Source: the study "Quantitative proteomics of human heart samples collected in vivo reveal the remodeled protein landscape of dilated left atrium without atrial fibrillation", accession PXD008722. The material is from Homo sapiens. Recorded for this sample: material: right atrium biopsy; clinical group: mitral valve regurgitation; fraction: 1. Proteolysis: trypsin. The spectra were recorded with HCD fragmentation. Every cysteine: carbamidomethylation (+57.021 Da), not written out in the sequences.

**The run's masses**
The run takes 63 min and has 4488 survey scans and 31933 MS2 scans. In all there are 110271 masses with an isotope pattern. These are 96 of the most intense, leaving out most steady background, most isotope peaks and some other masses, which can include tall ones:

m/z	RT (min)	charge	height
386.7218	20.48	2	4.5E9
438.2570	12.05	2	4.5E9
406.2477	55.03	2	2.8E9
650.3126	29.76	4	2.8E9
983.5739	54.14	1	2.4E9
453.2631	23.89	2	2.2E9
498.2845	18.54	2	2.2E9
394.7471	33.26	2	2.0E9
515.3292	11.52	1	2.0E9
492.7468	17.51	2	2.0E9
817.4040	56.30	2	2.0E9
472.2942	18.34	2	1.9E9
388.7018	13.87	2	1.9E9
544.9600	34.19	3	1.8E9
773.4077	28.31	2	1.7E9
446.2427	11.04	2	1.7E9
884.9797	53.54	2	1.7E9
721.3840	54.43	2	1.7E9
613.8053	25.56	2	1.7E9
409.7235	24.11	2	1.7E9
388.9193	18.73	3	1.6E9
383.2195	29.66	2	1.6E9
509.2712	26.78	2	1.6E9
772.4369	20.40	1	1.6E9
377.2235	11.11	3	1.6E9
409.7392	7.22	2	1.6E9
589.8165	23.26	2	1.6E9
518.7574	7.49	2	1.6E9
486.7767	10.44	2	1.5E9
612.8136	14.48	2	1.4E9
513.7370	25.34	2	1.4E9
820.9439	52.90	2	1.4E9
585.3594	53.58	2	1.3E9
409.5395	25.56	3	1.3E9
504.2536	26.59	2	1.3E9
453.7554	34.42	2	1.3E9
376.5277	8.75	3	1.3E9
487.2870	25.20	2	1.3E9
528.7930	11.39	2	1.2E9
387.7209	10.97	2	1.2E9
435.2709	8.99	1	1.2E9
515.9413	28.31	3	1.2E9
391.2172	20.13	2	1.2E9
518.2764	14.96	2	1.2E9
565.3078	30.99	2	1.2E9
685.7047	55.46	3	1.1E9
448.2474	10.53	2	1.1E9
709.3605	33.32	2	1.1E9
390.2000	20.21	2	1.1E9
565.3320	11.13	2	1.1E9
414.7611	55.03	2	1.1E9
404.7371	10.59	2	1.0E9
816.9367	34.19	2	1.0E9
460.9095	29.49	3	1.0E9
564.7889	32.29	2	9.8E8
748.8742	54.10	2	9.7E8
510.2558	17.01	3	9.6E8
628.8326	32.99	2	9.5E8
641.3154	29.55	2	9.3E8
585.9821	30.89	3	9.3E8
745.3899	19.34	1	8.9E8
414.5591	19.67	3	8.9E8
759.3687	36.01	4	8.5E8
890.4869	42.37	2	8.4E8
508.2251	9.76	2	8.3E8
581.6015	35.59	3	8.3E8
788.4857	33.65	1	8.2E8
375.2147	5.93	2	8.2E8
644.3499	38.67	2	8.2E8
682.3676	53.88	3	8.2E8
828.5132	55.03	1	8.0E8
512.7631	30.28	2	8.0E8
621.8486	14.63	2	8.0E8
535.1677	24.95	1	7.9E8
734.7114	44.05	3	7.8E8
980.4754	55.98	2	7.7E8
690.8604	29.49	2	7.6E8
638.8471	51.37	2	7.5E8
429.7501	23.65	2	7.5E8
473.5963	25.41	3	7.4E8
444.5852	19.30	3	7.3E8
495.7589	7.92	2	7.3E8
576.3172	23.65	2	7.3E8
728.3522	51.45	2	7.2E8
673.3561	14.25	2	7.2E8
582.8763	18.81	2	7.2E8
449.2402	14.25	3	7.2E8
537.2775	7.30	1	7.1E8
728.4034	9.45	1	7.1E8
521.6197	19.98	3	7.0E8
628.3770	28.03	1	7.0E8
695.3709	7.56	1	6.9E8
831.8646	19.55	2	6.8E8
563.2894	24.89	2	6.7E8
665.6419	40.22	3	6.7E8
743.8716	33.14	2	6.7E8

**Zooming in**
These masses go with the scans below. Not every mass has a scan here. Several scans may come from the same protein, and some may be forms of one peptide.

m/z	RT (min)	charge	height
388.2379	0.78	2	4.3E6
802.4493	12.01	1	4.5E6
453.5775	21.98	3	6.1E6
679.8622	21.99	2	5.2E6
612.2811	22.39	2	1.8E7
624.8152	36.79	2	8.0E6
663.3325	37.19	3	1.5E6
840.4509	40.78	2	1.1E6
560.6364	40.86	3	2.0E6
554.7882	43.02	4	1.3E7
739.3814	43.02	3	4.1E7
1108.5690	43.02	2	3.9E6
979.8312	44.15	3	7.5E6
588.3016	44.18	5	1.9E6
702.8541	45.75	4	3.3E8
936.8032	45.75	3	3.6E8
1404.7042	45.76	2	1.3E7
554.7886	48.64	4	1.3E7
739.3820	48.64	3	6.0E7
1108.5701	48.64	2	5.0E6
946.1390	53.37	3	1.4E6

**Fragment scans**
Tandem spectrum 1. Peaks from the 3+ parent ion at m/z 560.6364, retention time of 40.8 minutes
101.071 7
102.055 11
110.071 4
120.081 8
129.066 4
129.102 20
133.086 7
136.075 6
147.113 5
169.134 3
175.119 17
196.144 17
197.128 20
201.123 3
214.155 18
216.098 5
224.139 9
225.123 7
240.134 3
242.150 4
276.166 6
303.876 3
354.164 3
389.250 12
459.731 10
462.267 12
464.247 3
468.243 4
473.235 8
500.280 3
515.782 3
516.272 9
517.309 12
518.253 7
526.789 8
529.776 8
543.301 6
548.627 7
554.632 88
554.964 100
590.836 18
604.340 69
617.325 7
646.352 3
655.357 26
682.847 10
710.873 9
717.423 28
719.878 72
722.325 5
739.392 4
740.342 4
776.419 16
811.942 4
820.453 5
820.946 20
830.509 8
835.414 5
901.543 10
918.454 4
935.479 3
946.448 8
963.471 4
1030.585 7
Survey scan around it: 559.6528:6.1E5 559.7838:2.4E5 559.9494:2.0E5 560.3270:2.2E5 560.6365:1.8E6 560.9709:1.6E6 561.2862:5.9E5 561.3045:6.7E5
Top candidate: QLEEKEALISQLTR, carrying a sodium ion in place of a proton (+21.982 Da) at an undetermined site
Est. probability: 90%
Source protein: Myosin-6 (MYH6, P13533)
Marked peaks:
101.071 7 a1
102.055 11 E immonium
110.071 4 ?
120.081 8 ?
129.066 4 ?
129.102 20 ?
133.086 7 ?
136.075 6 ?
147.113 5 ?
169.134 3 ?
175.119 17 y1
196.144 17 ?
197.128 20 ?
201.123 3 int. IS
214.155 18 a2
216.098 5 int. SQ
224.139 9 b2-H2O
225.123 7 b2-NH3
240.134 3 ?
242.150 4 b2
276.166 6 y2
303.876 3 ?
354.164 3 b3-NH3
389.250 12 y3
459.731 10 ?
462.267 12 ?
464.247 3 ?
468.243 4 ?
473.235 8 b8-H2O^2
500.280 3 y4-NH3
515.782 3 ?
516.272 9 ?
517.309 12 y4
518.253 7 ?
526.789 8 ?
529.776 8 b9-H2O^2
543.301 6 ?
548.627 7 ?
554.632 88 parent-H2O^3
554.964 100 parent-NH3^3
590.836 18 ?
604.340 69 y5
617.325 7 ?
646.352 3 y11-H2O^2
655.357 26 y11^2
682.847 10 ?
710.873 9 y12-H2O^2
717.423 28 y6
719.878 72 y12^2
722.325 5 ?
739.392 4 ?
740.342 4 ?
776.419 16 y13^2
811.942 4 ?
820.453 5 ?
820.946 20 ?
830.509 8 y7
835.414 5 ?
901.543 10 y8
918.454 4 ?
935.479 3 a8
946.448 8 b8-NH3
963.471 4 b8
1030.585 7 y9

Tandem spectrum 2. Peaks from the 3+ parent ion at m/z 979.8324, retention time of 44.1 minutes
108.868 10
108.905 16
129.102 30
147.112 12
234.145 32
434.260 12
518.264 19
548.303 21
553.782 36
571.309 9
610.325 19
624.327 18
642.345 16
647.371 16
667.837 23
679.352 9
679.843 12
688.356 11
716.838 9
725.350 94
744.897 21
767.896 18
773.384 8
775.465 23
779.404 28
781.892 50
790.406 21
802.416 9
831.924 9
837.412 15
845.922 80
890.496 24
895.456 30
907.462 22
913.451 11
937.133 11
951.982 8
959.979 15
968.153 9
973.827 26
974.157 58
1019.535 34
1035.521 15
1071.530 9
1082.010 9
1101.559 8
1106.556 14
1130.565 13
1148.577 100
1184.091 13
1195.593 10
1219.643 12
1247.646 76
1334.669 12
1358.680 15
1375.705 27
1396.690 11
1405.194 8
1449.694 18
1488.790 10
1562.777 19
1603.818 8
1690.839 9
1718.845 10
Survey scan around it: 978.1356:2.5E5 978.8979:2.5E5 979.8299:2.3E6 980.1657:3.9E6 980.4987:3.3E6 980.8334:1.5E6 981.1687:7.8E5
Top candidate: KALQ[Deamidated]EAHQQALDDLQVEEDKVNSLSK
Est. probability: 95%
Source protein: Myosin-6 (MYH6, P13533)
Marked peaks:
108.868 10 ?
108.905 16 ?
129.102 30 y1-H2O
147.112 12 y1
234.145 32 y2
434.260 12 y4
518.264 19 b9^2
548.303 21 y5
553.782 36 b10^2
571.309 9 b5
610.325 19 b11^2
624.327 18 y11^2
642.345 16 b6
647.371 16 y6
667.837 23 b12^2
679.352 9 y12-H2O^2
679.843 12 y12-NH3^2
688.356 11 y12^2
716.838 9 b13-NH3^2
725.350 94 b13^2
744.897 21 y13^2
767.896 18 ?
773.384 8 b14-NH3^2
775.465 23 y7
779.404 28 b7
781.892 50 b14^2
790.406 21 ?
802.416 9 y14^2
831.924 9 ?
837.412 15 b15-NH3^2
845.922 80 b15^2
890.496 24 y8
895.456 30 b16^2
907.462 22 b8
913.451 11 y24^3
937.133 11 y25^3
951.982 8 y17^2
959.979 15 b17^2
968.153 9 ?
973.827 26 parent-H2O^3
974.157 58 parent-NH3^3
1019.535 34 y9
1035.521 15 b9
1071.530 9 y19-NH3^2
1082.010 9 b19^2
1101.559 8 ?
1106.556 14 b10
1130.565 13 y10-H2O
1148.577 100 y10
1184.091 13 y21^2
1195.593 10 b21^2
1219.643 12 b11
1247.646 76 y11
1334.669 12 b12
1358.680 15 y12-NH3
1375.705 27 y12
1396.690 11 y25-NH3^2
1405.194 8 y25^2
1449.694 18 b13
1488.790 10 y13
1562.777 19 b14
1603.818 8 y14
1690.839 9 b15
1718.845 10 y15

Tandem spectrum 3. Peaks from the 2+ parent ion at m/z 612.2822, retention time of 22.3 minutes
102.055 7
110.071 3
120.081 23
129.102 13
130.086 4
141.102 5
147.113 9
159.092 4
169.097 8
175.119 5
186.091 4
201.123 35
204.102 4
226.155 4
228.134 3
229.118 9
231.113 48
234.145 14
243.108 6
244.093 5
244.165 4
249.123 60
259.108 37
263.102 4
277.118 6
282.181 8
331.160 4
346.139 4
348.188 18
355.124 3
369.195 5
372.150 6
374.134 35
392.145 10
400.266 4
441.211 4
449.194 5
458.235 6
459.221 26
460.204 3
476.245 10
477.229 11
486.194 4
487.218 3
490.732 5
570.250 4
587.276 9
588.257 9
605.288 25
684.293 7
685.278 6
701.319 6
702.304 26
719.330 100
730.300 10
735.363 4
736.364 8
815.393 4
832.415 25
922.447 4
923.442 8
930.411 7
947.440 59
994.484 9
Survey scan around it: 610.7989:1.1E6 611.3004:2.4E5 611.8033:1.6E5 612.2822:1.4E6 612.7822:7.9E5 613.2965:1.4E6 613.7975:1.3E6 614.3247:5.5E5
Top candidate: EFDINQ[Deamidated]QNSK
Est. probability: 65%
Close rivals: EFDINQQ[Deamidated]NSK (35%)
The fragments leave the site open.
Source protein: Myosin-6 (MYH6, P13533)
Marked peaks (top candidate):
102.055 7 a1
110.071 3 ?
120.081 23 F immonium
129.102 13 y1-H2O
130.086 4 y1-NH3
141.102 5 ?
147.113 9 y1
159.092 4 ?
169.097 8 ?
175.119 5 ?
186.091 4 ?
201.123 35 int. DI-CO
204.102 4 ?
226.155 4 ?
228.134 3 int. IN
229.118 9 int. DI
231.113 48 ?
234.145 14 y2
243.108 6 int. QN
244.093 5 int. NQ[Deamidated]
244.165 4 ?
249.123 60 a2
259.108 37 b2-H2O
263.102 4 int. FD
277.118 6 b2
282.181 8 ?
331.160 4 y3-NH3
346.139 4 ?
348.188 18 y3
355.124 3 ?
369.195 5 ?
372.150 6 int. NQ[Deamidated]Q
374.134 35 b3-H2O
392.145 10 b3
400.266 4 ?
441.211 4 ?
449.194 5 ?
458.235 6 y4-H2O
459.221 26 y4-NH3
460.204 3 ?
476.245 10 y4
477.229 11 ?
486.194 4 int. NQ[Deamidated]QN
487.218 3 b4-H2O
490.732 5 ?
570.250 4 ?
587.276 9 y5-H2O
588.257 9 y5-NH3
605.288 25 y5
684.293 7 ?
685.278 6 ?
701.319 6 y6-H2O
702.304 26 y6-NH3
719.330 100 y6
730.300 10 b6-H2O
735.363 4 ?
736.364 8 ?
815.393 4 y7-NH3
832.415 25 y7
922.447 4 ?
923.442 8 ?
930.411 7 y8-NH3
947.440 59 y8
994.484 9 ?

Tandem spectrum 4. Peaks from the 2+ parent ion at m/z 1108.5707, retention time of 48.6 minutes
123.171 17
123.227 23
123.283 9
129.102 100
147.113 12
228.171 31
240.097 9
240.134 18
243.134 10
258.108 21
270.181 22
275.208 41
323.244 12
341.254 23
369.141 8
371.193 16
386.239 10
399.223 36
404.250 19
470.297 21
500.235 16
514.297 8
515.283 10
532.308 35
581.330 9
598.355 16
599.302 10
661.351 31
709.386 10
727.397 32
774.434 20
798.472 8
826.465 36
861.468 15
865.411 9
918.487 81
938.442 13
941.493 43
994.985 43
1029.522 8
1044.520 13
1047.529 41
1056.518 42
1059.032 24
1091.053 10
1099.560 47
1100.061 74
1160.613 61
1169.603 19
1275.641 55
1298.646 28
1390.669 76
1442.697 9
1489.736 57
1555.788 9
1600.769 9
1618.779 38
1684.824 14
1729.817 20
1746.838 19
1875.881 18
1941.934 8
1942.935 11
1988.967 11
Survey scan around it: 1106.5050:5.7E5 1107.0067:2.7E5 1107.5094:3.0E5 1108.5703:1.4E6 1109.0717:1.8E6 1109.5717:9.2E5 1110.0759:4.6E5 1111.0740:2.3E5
Top candidate: VKLEQQ[Deamidated]VDDLEGSLEQEKK
Est. probability: 99%
Source protein: Myosin-6 (MYH6, P13533) (or a close relative)
Marked peaks:
123.171 17 ?
123.227 23 ?
123.283 9 ?
129.102 100 y1-H2O
147.113 12 y1
228.171 31 b2
240.097 9 int. EQ-H2O
240.134 18 ?
243.134 10 int. LE
258.108 21 int. EQ
270.181 22 ?
275.208 41 y2
323.244 12 b3-H2O
341.254 23 b3
369.141 8 ?
371.193 16 int. LEQ
386.239 10 y3-H2O
399.223 36 ?
404.250 19 y3
470.297 21 b4
500.235 16 int. LEQQ[Deamidated]
514.297 8 y4-H2O
515.283 10 y4-NH3
532.308 35 y4
581.330 9 b5-NH3
598.355 16 b5
599.302 10 ?
661.351 31 y5
709.386 10 b6-H2O
727.397 32 b6
774.434 20 y6
798.472 8 a7
826.465 36 b7
861.468 15 y7
865.411 9 y15-NH3^2
918.487 81 y8
938.442 13 y16^2
941.493 43 b8
994.985 43 y17^2
1029.522 8 y9-H2O
1044.520 13 ?
1047.529 41 y9
1056.518 42 b9
1059.032 24 y18^2
1091.053 10 ?
1099.560 47 parent-H2O^2
1100.061 74 parent-NH3^2
1160.613 61 y10
1169.603 19 b10
1275.641 55 y11
1298.646 28 b11
1390.669 76 y12
1442.697 9 b13
1489.736 57 y13
1555.788 9 b14
1600.769 9 y14-H2O
1618.779 38 y14
1684.824 14 b15
1729.817 20 y15-NH3
1746.838 19 y15
1875.881 18 y16
1941.934 8 b17
1942.935 11 b17 13C
1988.967 11 y17

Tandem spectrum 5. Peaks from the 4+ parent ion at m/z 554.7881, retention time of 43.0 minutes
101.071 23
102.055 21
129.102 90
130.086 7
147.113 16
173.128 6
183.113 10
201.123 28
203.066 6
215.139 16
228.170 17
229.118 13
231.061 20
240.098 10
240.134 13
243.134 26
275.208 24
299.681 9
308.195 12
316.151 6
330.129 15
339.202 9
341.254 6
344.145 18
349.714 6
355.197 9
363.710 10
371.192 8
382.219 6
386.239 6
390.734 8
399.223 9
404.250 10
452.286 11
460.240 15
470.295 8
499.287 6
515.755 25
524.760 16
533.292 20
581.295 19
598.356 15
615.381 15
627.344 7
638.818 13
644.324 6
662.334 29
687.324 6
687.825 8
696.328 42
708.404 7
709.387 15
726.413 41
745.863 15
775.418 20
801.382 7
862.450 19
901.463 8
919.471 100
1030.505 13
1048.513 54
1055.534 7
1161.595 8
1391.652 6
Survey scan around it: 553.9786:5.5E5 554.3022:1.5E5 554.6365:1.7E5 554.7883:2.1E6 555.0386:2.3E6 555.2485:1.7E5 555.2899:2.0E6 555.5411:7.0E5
Same neutral mass as scan 4, at another charge, but 6 min earlier. A modification may sit on another residue here, which would move the fragments between the two sites. Recurring here: that scan's b2, b3, b4, b5, y1, y2 and y3.
Top candidate: VKLEQQVDDLEGSLEQ[Deamidated]EKK
Est. probability: 99%
Source protein: Myosin-6 (MYH6, P13533) (or a close relative)
Marked peaks:
101.071 23 Q immonium
102.055 21 E immonium
129.102 90 y1-H2O
130.086 7 y1-NH3
147.113 16 y1
173.128 6 int. SL-CO
183.113 10 int. SL-H2O
201.123 28 int. SL
203.066 6 int. DD-CO
215.139 16 int. LE-CO
228.170 17 b2
229.118 13 int. DL
231.061 20 int. DD
240.098 10 ?
240.134 13 ?
243.134 26 int. LE
275.208 24 y2
299.681 9 b5^2
308.195 12 ?
316.151 6 ?
330.129 15 int. VDD
339.202 9 ?
341.254 6 b3
344.145 18 int. DDL
349.714 6 ?
355.197 9 b6-NH3^2
363.710 10 b6^2
371.192 8 int. LEQ
382.219 6 ?
386.239 6 y3-H2O
390.734 8 ?
399.223 9 ?
404.250 10 y3
452.286 11 b4-H2O
460.240 15 y8^2
470.295 8 b4
499.287 6 int. KLEQ
515.755 25 y9-H2O^2
524.760 16 y9^2
533.292 20 y4
581.295 19 ?
598.356 15 b5
615.381 15 ?
627.344 7 ?
638.818 13 y11^2
644.324 6 y5-H2O
662.334 29 y5
687.324 6 y12-H2O^2
687.825 8 y12-H2O^2 13C
696.328 42 y12^2
708.404 7 b6-H2O
709.387 15 b6-NH3
726.413 41 b6
745.863 15 y13^2
775.418 20 y6
801.382 7 y14-NH3^2
862.450 19 y7
901.463 8 y8-H2O
919.471 100 y8
1030.505 13 y9-H2O
1048.513 54 y9
1055.534 7 b9
1161.595 8 y10
1391.652 6 y12

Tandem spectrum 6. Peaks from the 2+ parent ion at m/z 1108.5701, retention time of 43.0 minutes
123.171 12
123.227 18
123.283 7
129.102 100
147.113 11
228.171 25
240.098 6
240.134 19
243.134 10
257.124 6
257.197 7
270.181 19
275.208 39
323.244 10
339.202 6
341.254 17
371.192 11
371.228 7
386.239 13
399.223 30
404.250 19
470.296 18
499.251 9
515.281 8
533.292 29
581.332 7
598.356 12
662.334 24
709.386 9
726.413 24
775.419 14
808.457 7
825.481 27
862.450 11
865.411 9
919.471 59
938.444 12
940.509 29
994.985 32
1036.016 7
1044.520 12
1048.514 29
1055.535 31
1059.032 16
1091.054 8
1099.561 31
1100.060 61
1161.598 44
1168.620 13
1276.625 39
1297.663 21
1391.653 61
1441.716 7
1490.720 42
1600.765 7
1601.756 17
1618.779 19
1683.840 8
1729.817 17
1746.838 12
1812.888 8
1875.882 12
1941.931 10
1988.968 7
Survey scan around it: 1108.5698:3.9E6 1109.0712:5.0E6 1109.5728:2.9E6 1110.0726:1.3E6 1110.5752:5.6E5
The same precursor as scan 4, but 6 min earlier. A modification may sit on another residue here, which would move the fragments between the two sites. The peaks in common include that scan's y3, y14, y15, y16, y16^2, y17, y17^2 and y18^2.
Top candidate: VKLEQQVDDLEGSLEQ[Deamidated]EKK
Est. probability: 99%
Source protein: Myosin-6 (MYH6, P13533) (or a close relative)
Marked peaks:
123.171 12 ?
123.227 18 ?
123.283 7 ?
129.102 100 y1-H2O
147.113 11 y1
228.171 25 b2
240.098 6 ?
240.134 19 ?
243.134 10 int. LE
257.124 6 int. QQ
257.197 7 y2-H2O
270.181 19 ?
275.208 39 y2
323.244 10 b3-H2O
339.202 6 ?
341.254 17 b3
371.192 11 int. LEQ
371.228 7 int. KLE
386.239 13 y3-H2O
399.223 30 ?
404.250 19 y3
470.296 18 b4
499.251 9 int. LEQQ
515.281 8 y4-H2O
533.292 29 y4
581.332 7 b5-NH3
598.356 12 b5
662.334 24 y5
709.386 9 b6-NH3
726.413 24 b6
775.419 14 y6
808.457 7 b7-NH3
825.481 27 b7
862.450 11 y7
865.411 9 y15-NH3^2
919.471 59 y8
938.444 12 y16^2
940.509 29 b8
994.985 32 y17^2
1036.016 7 ?
1044.520 12 ?
1048.514 29 y9
1055.535 31 b9
1059.032 16 y18^2
1091.054 8 ?
1099.561 31 parent-H2O^2
1100.060 61 parent-NH3^2
1161.598 44 y10
1168.620 13 b10
1276.625 39 y11
1297.663 21 b11
1391.653 61 y12
1441.716 7 b13
1490.720 42 y13
1600.765 7 y14-H2O
1601.756 17 y14-NH3
1618.779 19 y14
1683.840 8 b15
1729.817 17 y15-NH3
1746.838 12 y15
1812.888 8 b16
1875.882 12 y16
1941.931 10 b17
1988.968 7 y17

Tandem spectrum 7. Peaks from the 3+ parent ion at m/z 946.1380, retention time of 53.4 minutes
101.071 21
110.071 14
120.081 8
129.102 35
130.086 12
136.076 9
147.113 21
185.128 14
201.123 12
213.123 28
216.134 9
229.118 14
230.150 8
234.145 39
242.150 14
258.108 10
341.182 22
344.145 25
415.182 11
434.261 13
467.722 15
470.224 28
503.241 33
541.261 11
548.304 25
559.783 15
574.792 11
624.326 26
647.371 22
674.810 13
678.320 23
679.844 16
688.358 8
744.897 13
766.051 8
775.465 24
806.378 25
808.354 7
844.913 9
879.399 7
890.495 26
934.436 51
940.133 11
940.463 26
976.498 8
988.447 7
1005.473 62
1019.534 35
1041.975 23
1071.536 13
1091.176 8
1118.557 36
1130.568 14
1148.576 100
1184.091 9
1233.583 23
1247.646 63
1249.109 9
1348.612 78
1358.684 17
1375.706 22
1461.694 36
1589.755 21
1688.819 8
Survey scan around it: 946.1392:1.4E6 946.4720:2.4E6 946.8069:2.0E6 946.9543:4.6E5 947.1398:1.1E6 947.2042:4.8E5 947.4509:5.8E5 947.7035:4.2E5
Against scan 2, the neutral mass is about 101.08 Da lighter. The peaks in common include that scan's y9, y10, y11, y11^2, y12, y12^2, y13^2 and y21^2. Shifted by that mass: that scan's b5 to 470.224 (b4 here), b6 to 541.261 (b5 here), b7 to 678.320 (b6 here), b8 to 806.378 (b7 here), b9 to 934.436 (b8 here).
Top candidate: [Formyl]-ALQEAHQQALDDLQVEEDKVNSLSK
Est. probability: 55%
Source protein: Myosin-6 (MYH6, P13533), if the peptide is right
Marked peaks:
101.071 21 Q immonium
110.071 14 H immonium
120.081 8 ?
129.102 35 y1-H2O
130.086 12 y1-NH3
136.076 9 ?
147.113 21 y1
185.128 14 a2
201.123 12 int. SL
213.123 28 b2
216.134 9 y2-H2O
229.118 14 int. LD
230.150 8 ?
234.145 39 y2
242.150 14 int. LQ
258.108 10 int. QE
341.182 22 b3
344.145 25 int. LDD
415.182 11 int. ALDD
434.261 13 y4
467.722 15 b8^2
470.224 28 b4
503.241 33 b9^2
541.261 11 b5
548.304 25 y5
559.783 15 b10^2
574.792 11 y10^2
624.326 26 y11^2
647.371 22 y6
674.810 13 b12^2
678.320 23 b6
679.844 16 y12-NH3^2
688.358 8 y12^2
744.897 13 y13^2
766.051 8 ?
775.465 24 y7
806.378 25 b7
808.354 7 ?
844.913 9 b15^2
879.399 7 ?
890.495 26 y8
934.436 51 b8
940.133 11 parent-H2O^3
940.463 26 parent-NH3^3
976.498 8 ?
988.447 7 b9-NH3
1005.473 62 b9
1019.534 35 y9
1041.975 23 ?
1071.536 13 y19-NH3^2
1091.176 8 ?
1118.557 36 b10
1130.568 14 y10-H2O
1148.576 100 y10
1184.091 9 y21^2
1233.583 23 b11
1247.646 63 y11
1249.109 9 ?
1348.612 78 b12
1358.684 17 y12-NH3
1375.706 22 y12
1461.694 36 b13
1589.755 21 b14
1688.819 8 b15

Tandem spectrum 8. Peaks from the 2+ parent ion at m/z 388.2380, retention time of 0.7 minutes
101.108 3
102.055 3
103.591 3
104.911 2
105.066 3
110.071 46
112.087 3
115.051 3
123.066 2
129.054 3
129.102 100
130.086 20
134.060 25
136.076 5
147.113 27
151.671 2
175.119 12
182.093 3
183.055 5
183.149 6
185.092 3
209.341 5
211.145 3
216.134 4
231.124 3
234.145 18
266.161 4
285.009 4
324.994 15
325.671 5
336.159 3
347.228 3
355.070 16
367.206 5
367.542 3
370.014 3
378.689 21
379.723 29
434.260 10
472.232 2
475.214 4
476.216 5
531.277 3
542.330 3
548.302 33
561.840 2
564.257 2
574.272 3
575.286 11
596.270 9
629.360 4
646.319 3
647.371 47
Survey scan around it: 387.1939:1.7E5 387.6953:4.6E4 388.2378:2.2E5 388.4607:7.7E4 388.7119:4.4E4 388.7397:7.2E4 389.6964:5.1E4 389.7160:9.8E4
Compared with scan 2, this peptide measures about 2162.01 Da lighter. The peaks in common include that scan's y1, y2, y4, y5 and y6.
Top candidate: KVNSLSK
Est. probability: 99%
Source protein: Myosin-6 (MYH6, P13533)
Marked peaks:
101.108 3 a1
102.055 3 ?
103.591 3 ?
104.911 2 ?
105.066 3 ?
110.071 46 ?
112.087 3 ?
115.051 3 ?
123.066 2 ?
129.054 3 ?
129.102 100 y1-H2O
130.086 20 y1-NH3
134.060 25 ?
136.076 5 ?
147.113 27 y1
151.671 2 ?
175.119 12 ?
182.093 3 ?
183.055 5 ?
183.149 6 ?
185.092 3 ?
209.341 5 ?
211.145 3 b2-NH3
216.134 4 y2-H2O
231.124 3 ?
234.145 18 y2
266.161 4 ?
285.009 4 ?
324.994 15 ?
325.671 5 ?
336.159 3 ?
347.228 3 y3
355.070 16 ?
367.206 5 ?
367.542 3 ?
370.014 3 ?
378.689 21 ?
379.723 29 parent-NH3^2
434.260 10 y4
472.232 2 ?
475.214 4 ?
476.216 5 ?
531.277 3 y5-NH3
542.330 3 b5
548.302 33 y5
561.840 2 ?
564.257 2 ?
574.272 3 ?
575.286 11 ?
596.270 9 ?
629.360 4 b6
646.319 3 ?
647.371 47 y6

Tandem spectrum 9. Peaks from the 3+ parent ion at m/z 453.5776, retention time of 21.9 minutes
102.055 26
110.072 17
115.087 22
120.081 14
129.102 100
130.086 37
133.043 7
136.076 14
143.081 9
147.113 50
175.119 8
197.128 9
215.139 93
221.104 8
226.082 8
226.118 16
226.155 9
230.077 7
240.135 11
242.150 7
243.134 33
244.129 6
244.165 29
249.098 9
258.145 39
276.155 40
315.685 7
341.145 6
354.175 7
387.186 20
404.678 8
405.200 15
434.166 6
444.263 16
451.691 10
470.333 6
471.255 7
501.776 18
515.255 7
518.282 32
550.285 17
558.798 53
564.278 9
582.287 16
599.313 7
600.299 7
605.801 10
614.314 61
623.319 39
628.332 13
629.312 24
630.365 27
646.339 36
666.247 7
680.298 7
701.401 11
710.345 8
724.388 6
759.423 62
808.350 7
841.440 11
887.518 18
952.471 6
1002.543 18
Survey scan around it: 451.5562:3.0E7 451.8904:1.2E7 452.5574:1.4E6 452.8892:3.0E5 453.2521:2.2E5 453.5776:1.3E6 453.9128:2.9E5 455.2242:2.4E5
Top candidate: LENDKLQLEEK
Est. probability: 99%
Source protein: Myosin-6 (MYH6, P13533)
Marked peaks:
102.055 26 E immonium
110.072 17 ?
115.087 22 ?
120.081 14 ?
129.102 100 y1-H2O
130.086 37 y1-NH3
133.043 7 ?
136.076 14 ?
143.081 9 ?
147.113 50 y1
175.119 8 ?
197.128 9 ?
215.139 93 a2
221.104 8 ?
226.082 8 ?
226.118 16 ?
226.155 9 ?
230.077 7 int. ND
240.135 11 ?
242.150 7 int. LQ
243.134 33 b2
244.129 6 int. DK
244.165 29 ?
249.098 9 ?
258.145 39 y2-H2O
276.155 40 y2
315.685 7 ?
341.145 6 ?
354.175 7 ?
387.186 20 y3-H2O
404.678 8 ?
405.200 15 y3
434.166 6 ?
444.263 16 y7^2
451.691 10 ?
470.333 6 ?
471.255 7 int. NDKL
501.776 18 y8^2
515.255 7 ?
518.282 32 y4
550.285 17 y9-NH3^2
558.798 53 y9^2
564.278 9 ?
582.287 16 b5-H2O
599.313 7 ?
600.299 7 b5
605.801 10 ?
614.314 61 y10-H2O^2
623.319 39 y10^2
628.332 13 y5-H2O
629.312 24 y5-NH3
630.365 27 ?
646.339 36 y5
666.247 7 ?
680.298 7 ?
701.401 11 ?
710.345 8 ?
724.388 6 ?
759.423 62 y6
808.350 7 ?
841.440 11 b7
887.518 18 y7
952.471 6 ?
1002.543 18 y8

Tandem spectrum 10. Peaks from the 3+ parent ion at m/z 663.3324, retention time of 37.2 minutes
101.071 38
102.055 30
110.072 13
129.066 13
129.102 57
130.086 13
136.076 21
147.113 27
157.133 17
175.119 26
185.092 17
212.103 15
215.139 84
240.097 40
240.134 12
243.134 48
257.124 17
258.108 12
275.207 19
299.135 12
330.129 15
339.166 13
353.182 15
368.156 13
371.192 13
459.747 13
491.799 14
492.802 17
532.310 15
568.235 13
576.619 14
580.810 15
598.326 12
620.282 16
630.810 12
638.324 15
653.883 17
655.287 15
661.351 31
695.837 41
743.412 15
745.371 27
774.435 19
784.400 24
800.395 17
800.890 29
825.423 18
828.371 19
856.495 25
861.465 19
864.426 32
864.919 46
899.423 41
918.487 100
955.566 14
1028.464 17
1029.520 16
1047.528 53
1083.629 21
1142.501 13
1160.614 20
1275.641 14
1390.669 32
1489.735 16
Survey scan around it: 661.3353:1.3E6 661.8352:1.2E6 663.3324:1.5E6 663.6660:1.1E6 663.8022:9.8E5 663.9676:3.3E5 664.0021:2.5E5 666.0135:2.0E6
Against scan 4, this peptide measures about 228.15 Da lighter. Recurring here: scan 4's y6, y7, y8, y9, y10, y11, y12 and y13. Shifted by that mass: scan 4's b9 to 828.371 (b7 here).
Top candidate: LEQQVDDLEGSLEQEKK
Est. probability: 99%
Source protein: Myosin-6 (MYH6, P13533) (or a close relative)
Marked peaks:
101.071 38 Q immonium
102.055 30 E immonium
110.072 13 ?
129.066 13 ?
129.102 57 y1-H2O
130.086 13 y1-NH3
136.076 21 ?
147.113 27 y1
157.133 17 ?
175.119 26 ?
185.092 17 ?
212.103 15 ?
215.139 84 a2
240.097 40 int. EQ-H2O
240.134 12 ?
243.134 48 b2
257.124 17 int. QQ
258.108 12 int. EQ
275.207 19 y2
299.135 12 ?
330.129 15 int. VDD
339.166 13 ?
353.182 15 b3-H2O
368.156 13 ?
371.192 13 b3
459.747 13 y8^2
491.799 14 ?
492.802 17 ?
532.310 15 y4
568.235 13 ?
576.619 14 ?
580.810 15 y10^2
598.326 12 ?
620.282 16 ?
630.810 12 ?
638.324 15 y11^2
653.883 17 ?
655.287 15 ?
661.351 31 y5
695.837 41 y12^2
743.412 15 ?
745.371 27 y13^2
774.435 19 y6
784.400 24 ?
800.395 17 y14-H2O^2
800.890 29 y14-NH3^2
825.423 18 ?
828.371 19 b7
856.495 25 ?
861.465 19 y7
864.426 32 y15-H2O^2
864.919 46 y15-NH3^2
899.423 41 ?
918.487 100 y8
955.566 14 ?
1028.464 17 ?
1029.520 16 y9-H2O
1047.528 53 y9
1083.629 21 ?
1142.501 13 ?
1160.614 20 y10
1275.641 14 y11
1390.669 32 y12
1489.735 16 y13
Probable co-eluting peptide: QIQVLQAQLQR [z=2] - 175.119 (y1), 743.412 (y6), 856.495 (y7), 955.566 (y8), 1083.629 (y9)

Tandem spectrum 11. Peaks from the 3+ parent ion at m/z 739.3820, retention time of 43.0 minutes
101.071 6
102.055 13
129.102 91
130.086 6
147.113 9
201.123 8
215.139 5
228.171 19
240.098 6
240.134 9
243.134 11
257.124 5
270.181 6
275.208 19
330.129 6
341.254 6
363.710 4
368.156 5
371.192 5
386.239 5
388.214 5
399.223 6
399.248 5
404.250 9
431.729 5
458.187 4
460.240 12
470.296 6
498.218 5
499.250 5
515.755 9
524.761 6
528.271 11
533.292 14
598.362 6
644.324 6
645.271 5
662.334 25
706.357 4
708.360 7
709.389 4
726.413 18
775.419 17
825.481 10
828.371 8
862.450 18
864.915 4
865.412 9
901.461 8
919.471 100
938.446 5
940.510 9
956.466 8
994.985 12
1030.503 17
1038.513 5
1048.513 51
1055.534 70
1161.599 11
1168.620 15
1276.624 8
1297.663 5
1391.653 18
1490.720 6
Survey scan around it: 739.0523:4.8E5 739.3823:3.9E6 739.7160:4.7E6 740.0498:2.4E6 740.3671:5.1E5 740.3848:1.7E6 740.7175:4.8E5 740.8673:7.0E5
Same neutral mass as scan 5, at another charge and at about the same time. The peaks in common include scan 5's y6, y7, y8, y8^2, y9, y9^2, y10 and y12.
Top candidate: VKLEQQVDDLEGSLEQ[Deamidated]EKK
Est. probability: 99%
Source protein: Myosin-6 (MYH6, P13533) (or a close relative)
Marked peaks:
101.071 6 Q immonium
102.055 13 E immonium
129.102 91 y1-H2O
130.086 6 y1-NH3
147.113 9 y1
201.123 8 int. SL
215.139 5 int. LE-CO
228.171 19 b2
240.098 6 ?
240.134 9 ?
243.134 11 int. LE
257.124 5 int. QQ
270.181 6 ?
275.208 19 y2
330.129 6 int. VDD
341.254 6 b3
363.710 4 b6^2
368.156 5 ?
371.192 5 int. LEQ
386.239 5 y3-H2O
388.214 5 y6^2
399.223 6 ?
399.248 5 ?
404.250 9 y3
431.729 5 y7^2
458.187 4 int. QVDD
460.240 12 y8^2
470.296 6 b4
498.218 5 ?
499.250 5 int. LEQQ
515.755 9 y9-H2O^2
524.761 6 y9^2
528.271 11 b9^2
533.292 14 y4
598.362 6 ?
644.324 6 y5-H2O
645.271 5 ?
662.334 25 y5
706.357 4 y18^3
708.360 7 ?
709.389 4 b6-NH3
726.413 18 b6
775.419 17 y6
825.481 10 b7
828.371 8 ?
862.450 18 y7
864.915 4 y15-H2O^2
865.412 9 y15-NH3^2
901.461 8 y8-H2O
919.471 100 y8
938.446 5 y16^2
940.510 9 b8
956.466 8 ?
994.985 12 y17^2
1030.503 17 y9-H2O
1038.513 5 b9-NH3
1048.513 51 y9
1055.534 70 b9
1161.599 11 y10
1168.620 15 b10
1276.624 8 y11
1297.663 5 b11
1391.653 18 y12
1490.720 6 y13

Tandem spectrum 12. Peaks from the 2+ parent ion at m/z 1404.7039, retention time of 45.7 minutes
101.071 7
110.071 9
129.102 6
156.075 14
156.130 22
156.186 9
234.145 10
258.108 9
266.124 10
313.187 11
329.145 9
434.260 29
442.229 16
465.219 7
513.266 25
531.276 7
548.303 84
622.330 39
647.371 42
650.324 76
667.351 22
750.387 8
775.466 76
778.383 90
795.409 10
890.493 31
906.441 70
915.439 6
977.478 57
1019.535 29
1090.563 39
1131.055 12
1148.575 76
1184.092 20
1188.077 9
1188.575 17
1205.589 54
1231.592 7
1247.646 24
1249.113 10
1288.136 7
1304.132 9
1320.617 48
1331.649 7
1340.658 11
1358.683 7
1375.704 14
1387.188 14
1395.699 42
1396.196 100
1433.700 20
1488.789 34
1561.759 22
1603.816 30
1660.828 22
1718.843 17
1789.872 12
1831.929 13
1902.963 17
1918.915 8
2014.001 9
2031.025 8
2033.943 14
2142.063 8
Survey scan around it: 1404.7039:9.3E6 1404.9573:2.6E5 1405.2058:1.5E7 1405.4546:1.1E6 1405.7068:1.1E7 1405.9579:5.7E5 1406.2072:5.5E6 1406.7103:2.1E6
Against scan 8, this peptide measures about 2032.93 Da heavier. Shared peaks include that scan's y2, y4, y5 and y6.
Top candidate: ALQEAHQQALDDLQVEEDKVNSLSK
Est. probability: 99%
Source protein: Myosin-6 (MYH6, P13533)
Marked peaks:
101.071 7 Q immonium
110.071 9 H immonium
129.102 6 y1-H2O
156.075 14 ?
156.130 22 ?
156.186 9 ?
234.145 10 y2
258.108 9 int. QE
266.124 10 int. HQ
313.187 11 b3
329.145 9 int. QEA
434.260 29 y4
442.229 16 b4
465.219 7 int. AHQQ
513.266 25 b5
531.276 7 y5-NH3
548.303 84 y5
622.330 39 a6
647.371 42 y6
650.324 76 b6
667.351 22 ?
750.387 8 a7
775.466 76 y7
778.383 90 b7
795.409 10 ?
890.493 31 y8
906.441 70 b8
915.439 6 ?
977.478 57 b9
1019.535 29 y9
1090.563 39 b10
1131.055 12 b20^2
1148.575 76 y10
1184.092 20 y21^2
1188.077 9 b21^2
1188.575 17 b21^2 13C
1205.589 54 b11
1231.592 7 b22^2
1247.646 24 y11
1249.113 10 ?
1288.136 7 b23^2
1304.132 9 y23-NH3^2
1320.617 48 b12
1331.649 7 b24^2
1340.658 11 ?
1358.683 7 y12-NH3
1375.704 14 y12
1387.188 14 ?
1395.699 42 parent-H2O^2
1396.196 100 parent-NH3^2
1433.700 20 b13
1488.789 34 y13
1561.759 22 b14
1603.816 30 y14
1660.828 22 b15
1718.843 17 y15
1789.872 12 b16
1831.929 13 y16
1902.963 17 y17
1918.915 8 b17
2014.001 9 y18-NH3
2031.025 8 y18
2033.943 14 b18
2142.063 8 y19-NH3

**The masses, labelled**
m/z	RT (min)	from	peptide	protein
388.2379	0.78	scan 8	KVNSLSK	MYH6
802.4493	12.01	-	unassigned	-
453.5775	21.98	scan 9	LENDKLQLEEK	MYH6
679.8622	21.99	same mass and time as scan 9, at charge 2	LENDKLQLEEK	MYH6
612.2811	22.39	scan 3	EFDINQ[Deamidated]QNSK (site uncertain)	MYH6
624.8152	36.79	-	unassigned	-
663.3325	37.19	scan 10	LEQQVDDLEGSLEQEKK	MYH6 (or a close relative)
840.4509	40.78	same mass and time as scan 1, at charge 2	QLEEKEALISQLTR + a sodium ion in place of a proton (+21.982 Da) (site open)	MYH6
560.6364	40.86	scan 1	QLEEKEALISQLTR + a sodium ion in place of a proton (+21.982 Da) (site open)	MYH6
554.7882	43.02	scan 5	VKLEQQVDDLEGSLEQ[Deamidated]EKK	MYH6 (or a close relative)
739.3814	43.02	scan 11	VKLEQQVDDLEGSLEQ[Deamidated]EKK	MYH6 (or a close relative)
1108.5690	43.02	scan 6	VKLEQQVDDLEGSLEQ[Deamidated]EKK	MYH6 (or a close relative)
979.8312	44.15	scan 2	KALQ[Deamidated]EAHQQALDDLQVEEDKVNSLSK	MYH6
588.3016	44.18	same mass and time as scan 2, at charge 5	KALQ[Deamidated]EAHQQALDDLQVEEDKVNSLSK	MYH6
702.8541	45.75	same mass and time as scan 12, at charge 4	ALQEAHQQALDDLQVEEDKVNSLSK	MYH6
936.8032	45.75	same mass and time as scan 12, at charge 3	ALQEAHQQALDDLQVEEDKVNSLSK	MYH6
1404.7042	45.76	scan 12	ALQEAHQQALDDLQVEEDKVNSLSK	MYH6
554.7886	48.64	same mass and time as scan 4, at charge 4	VKLEQQ[Deamidated]VDDLEGSLEQEKK	MYH6 (or a close relative)
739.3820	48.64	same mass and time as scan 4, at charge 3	VKLEQQ[Deamidated]VDDLEGSLEQEKK	MYH6 (or a close relative)
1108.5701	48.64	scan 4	VKLEQQ[Deamidated]VDDLEGSLEQEKK	MYH6 (or a close relative)
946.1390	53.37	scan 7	[Formyl]-ALQEAHQQALDDLQVEEDKVNSLSK (uncertain)	MYH6, if the peptide is right

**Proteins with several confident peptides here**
- Scans 1, 2, 3, 4, 5, 6, 8, 9, 10, 11 and 12: 8 peptides of Myosin-6 (MYH6, P13533). These scans cover residues 999-1024, 1027-1045, 1071-1081, 1086-1095 and 1292-1305 of its 1939 residues. 2 of the peptides could also come from a close relative. Scan 7 may belong here too.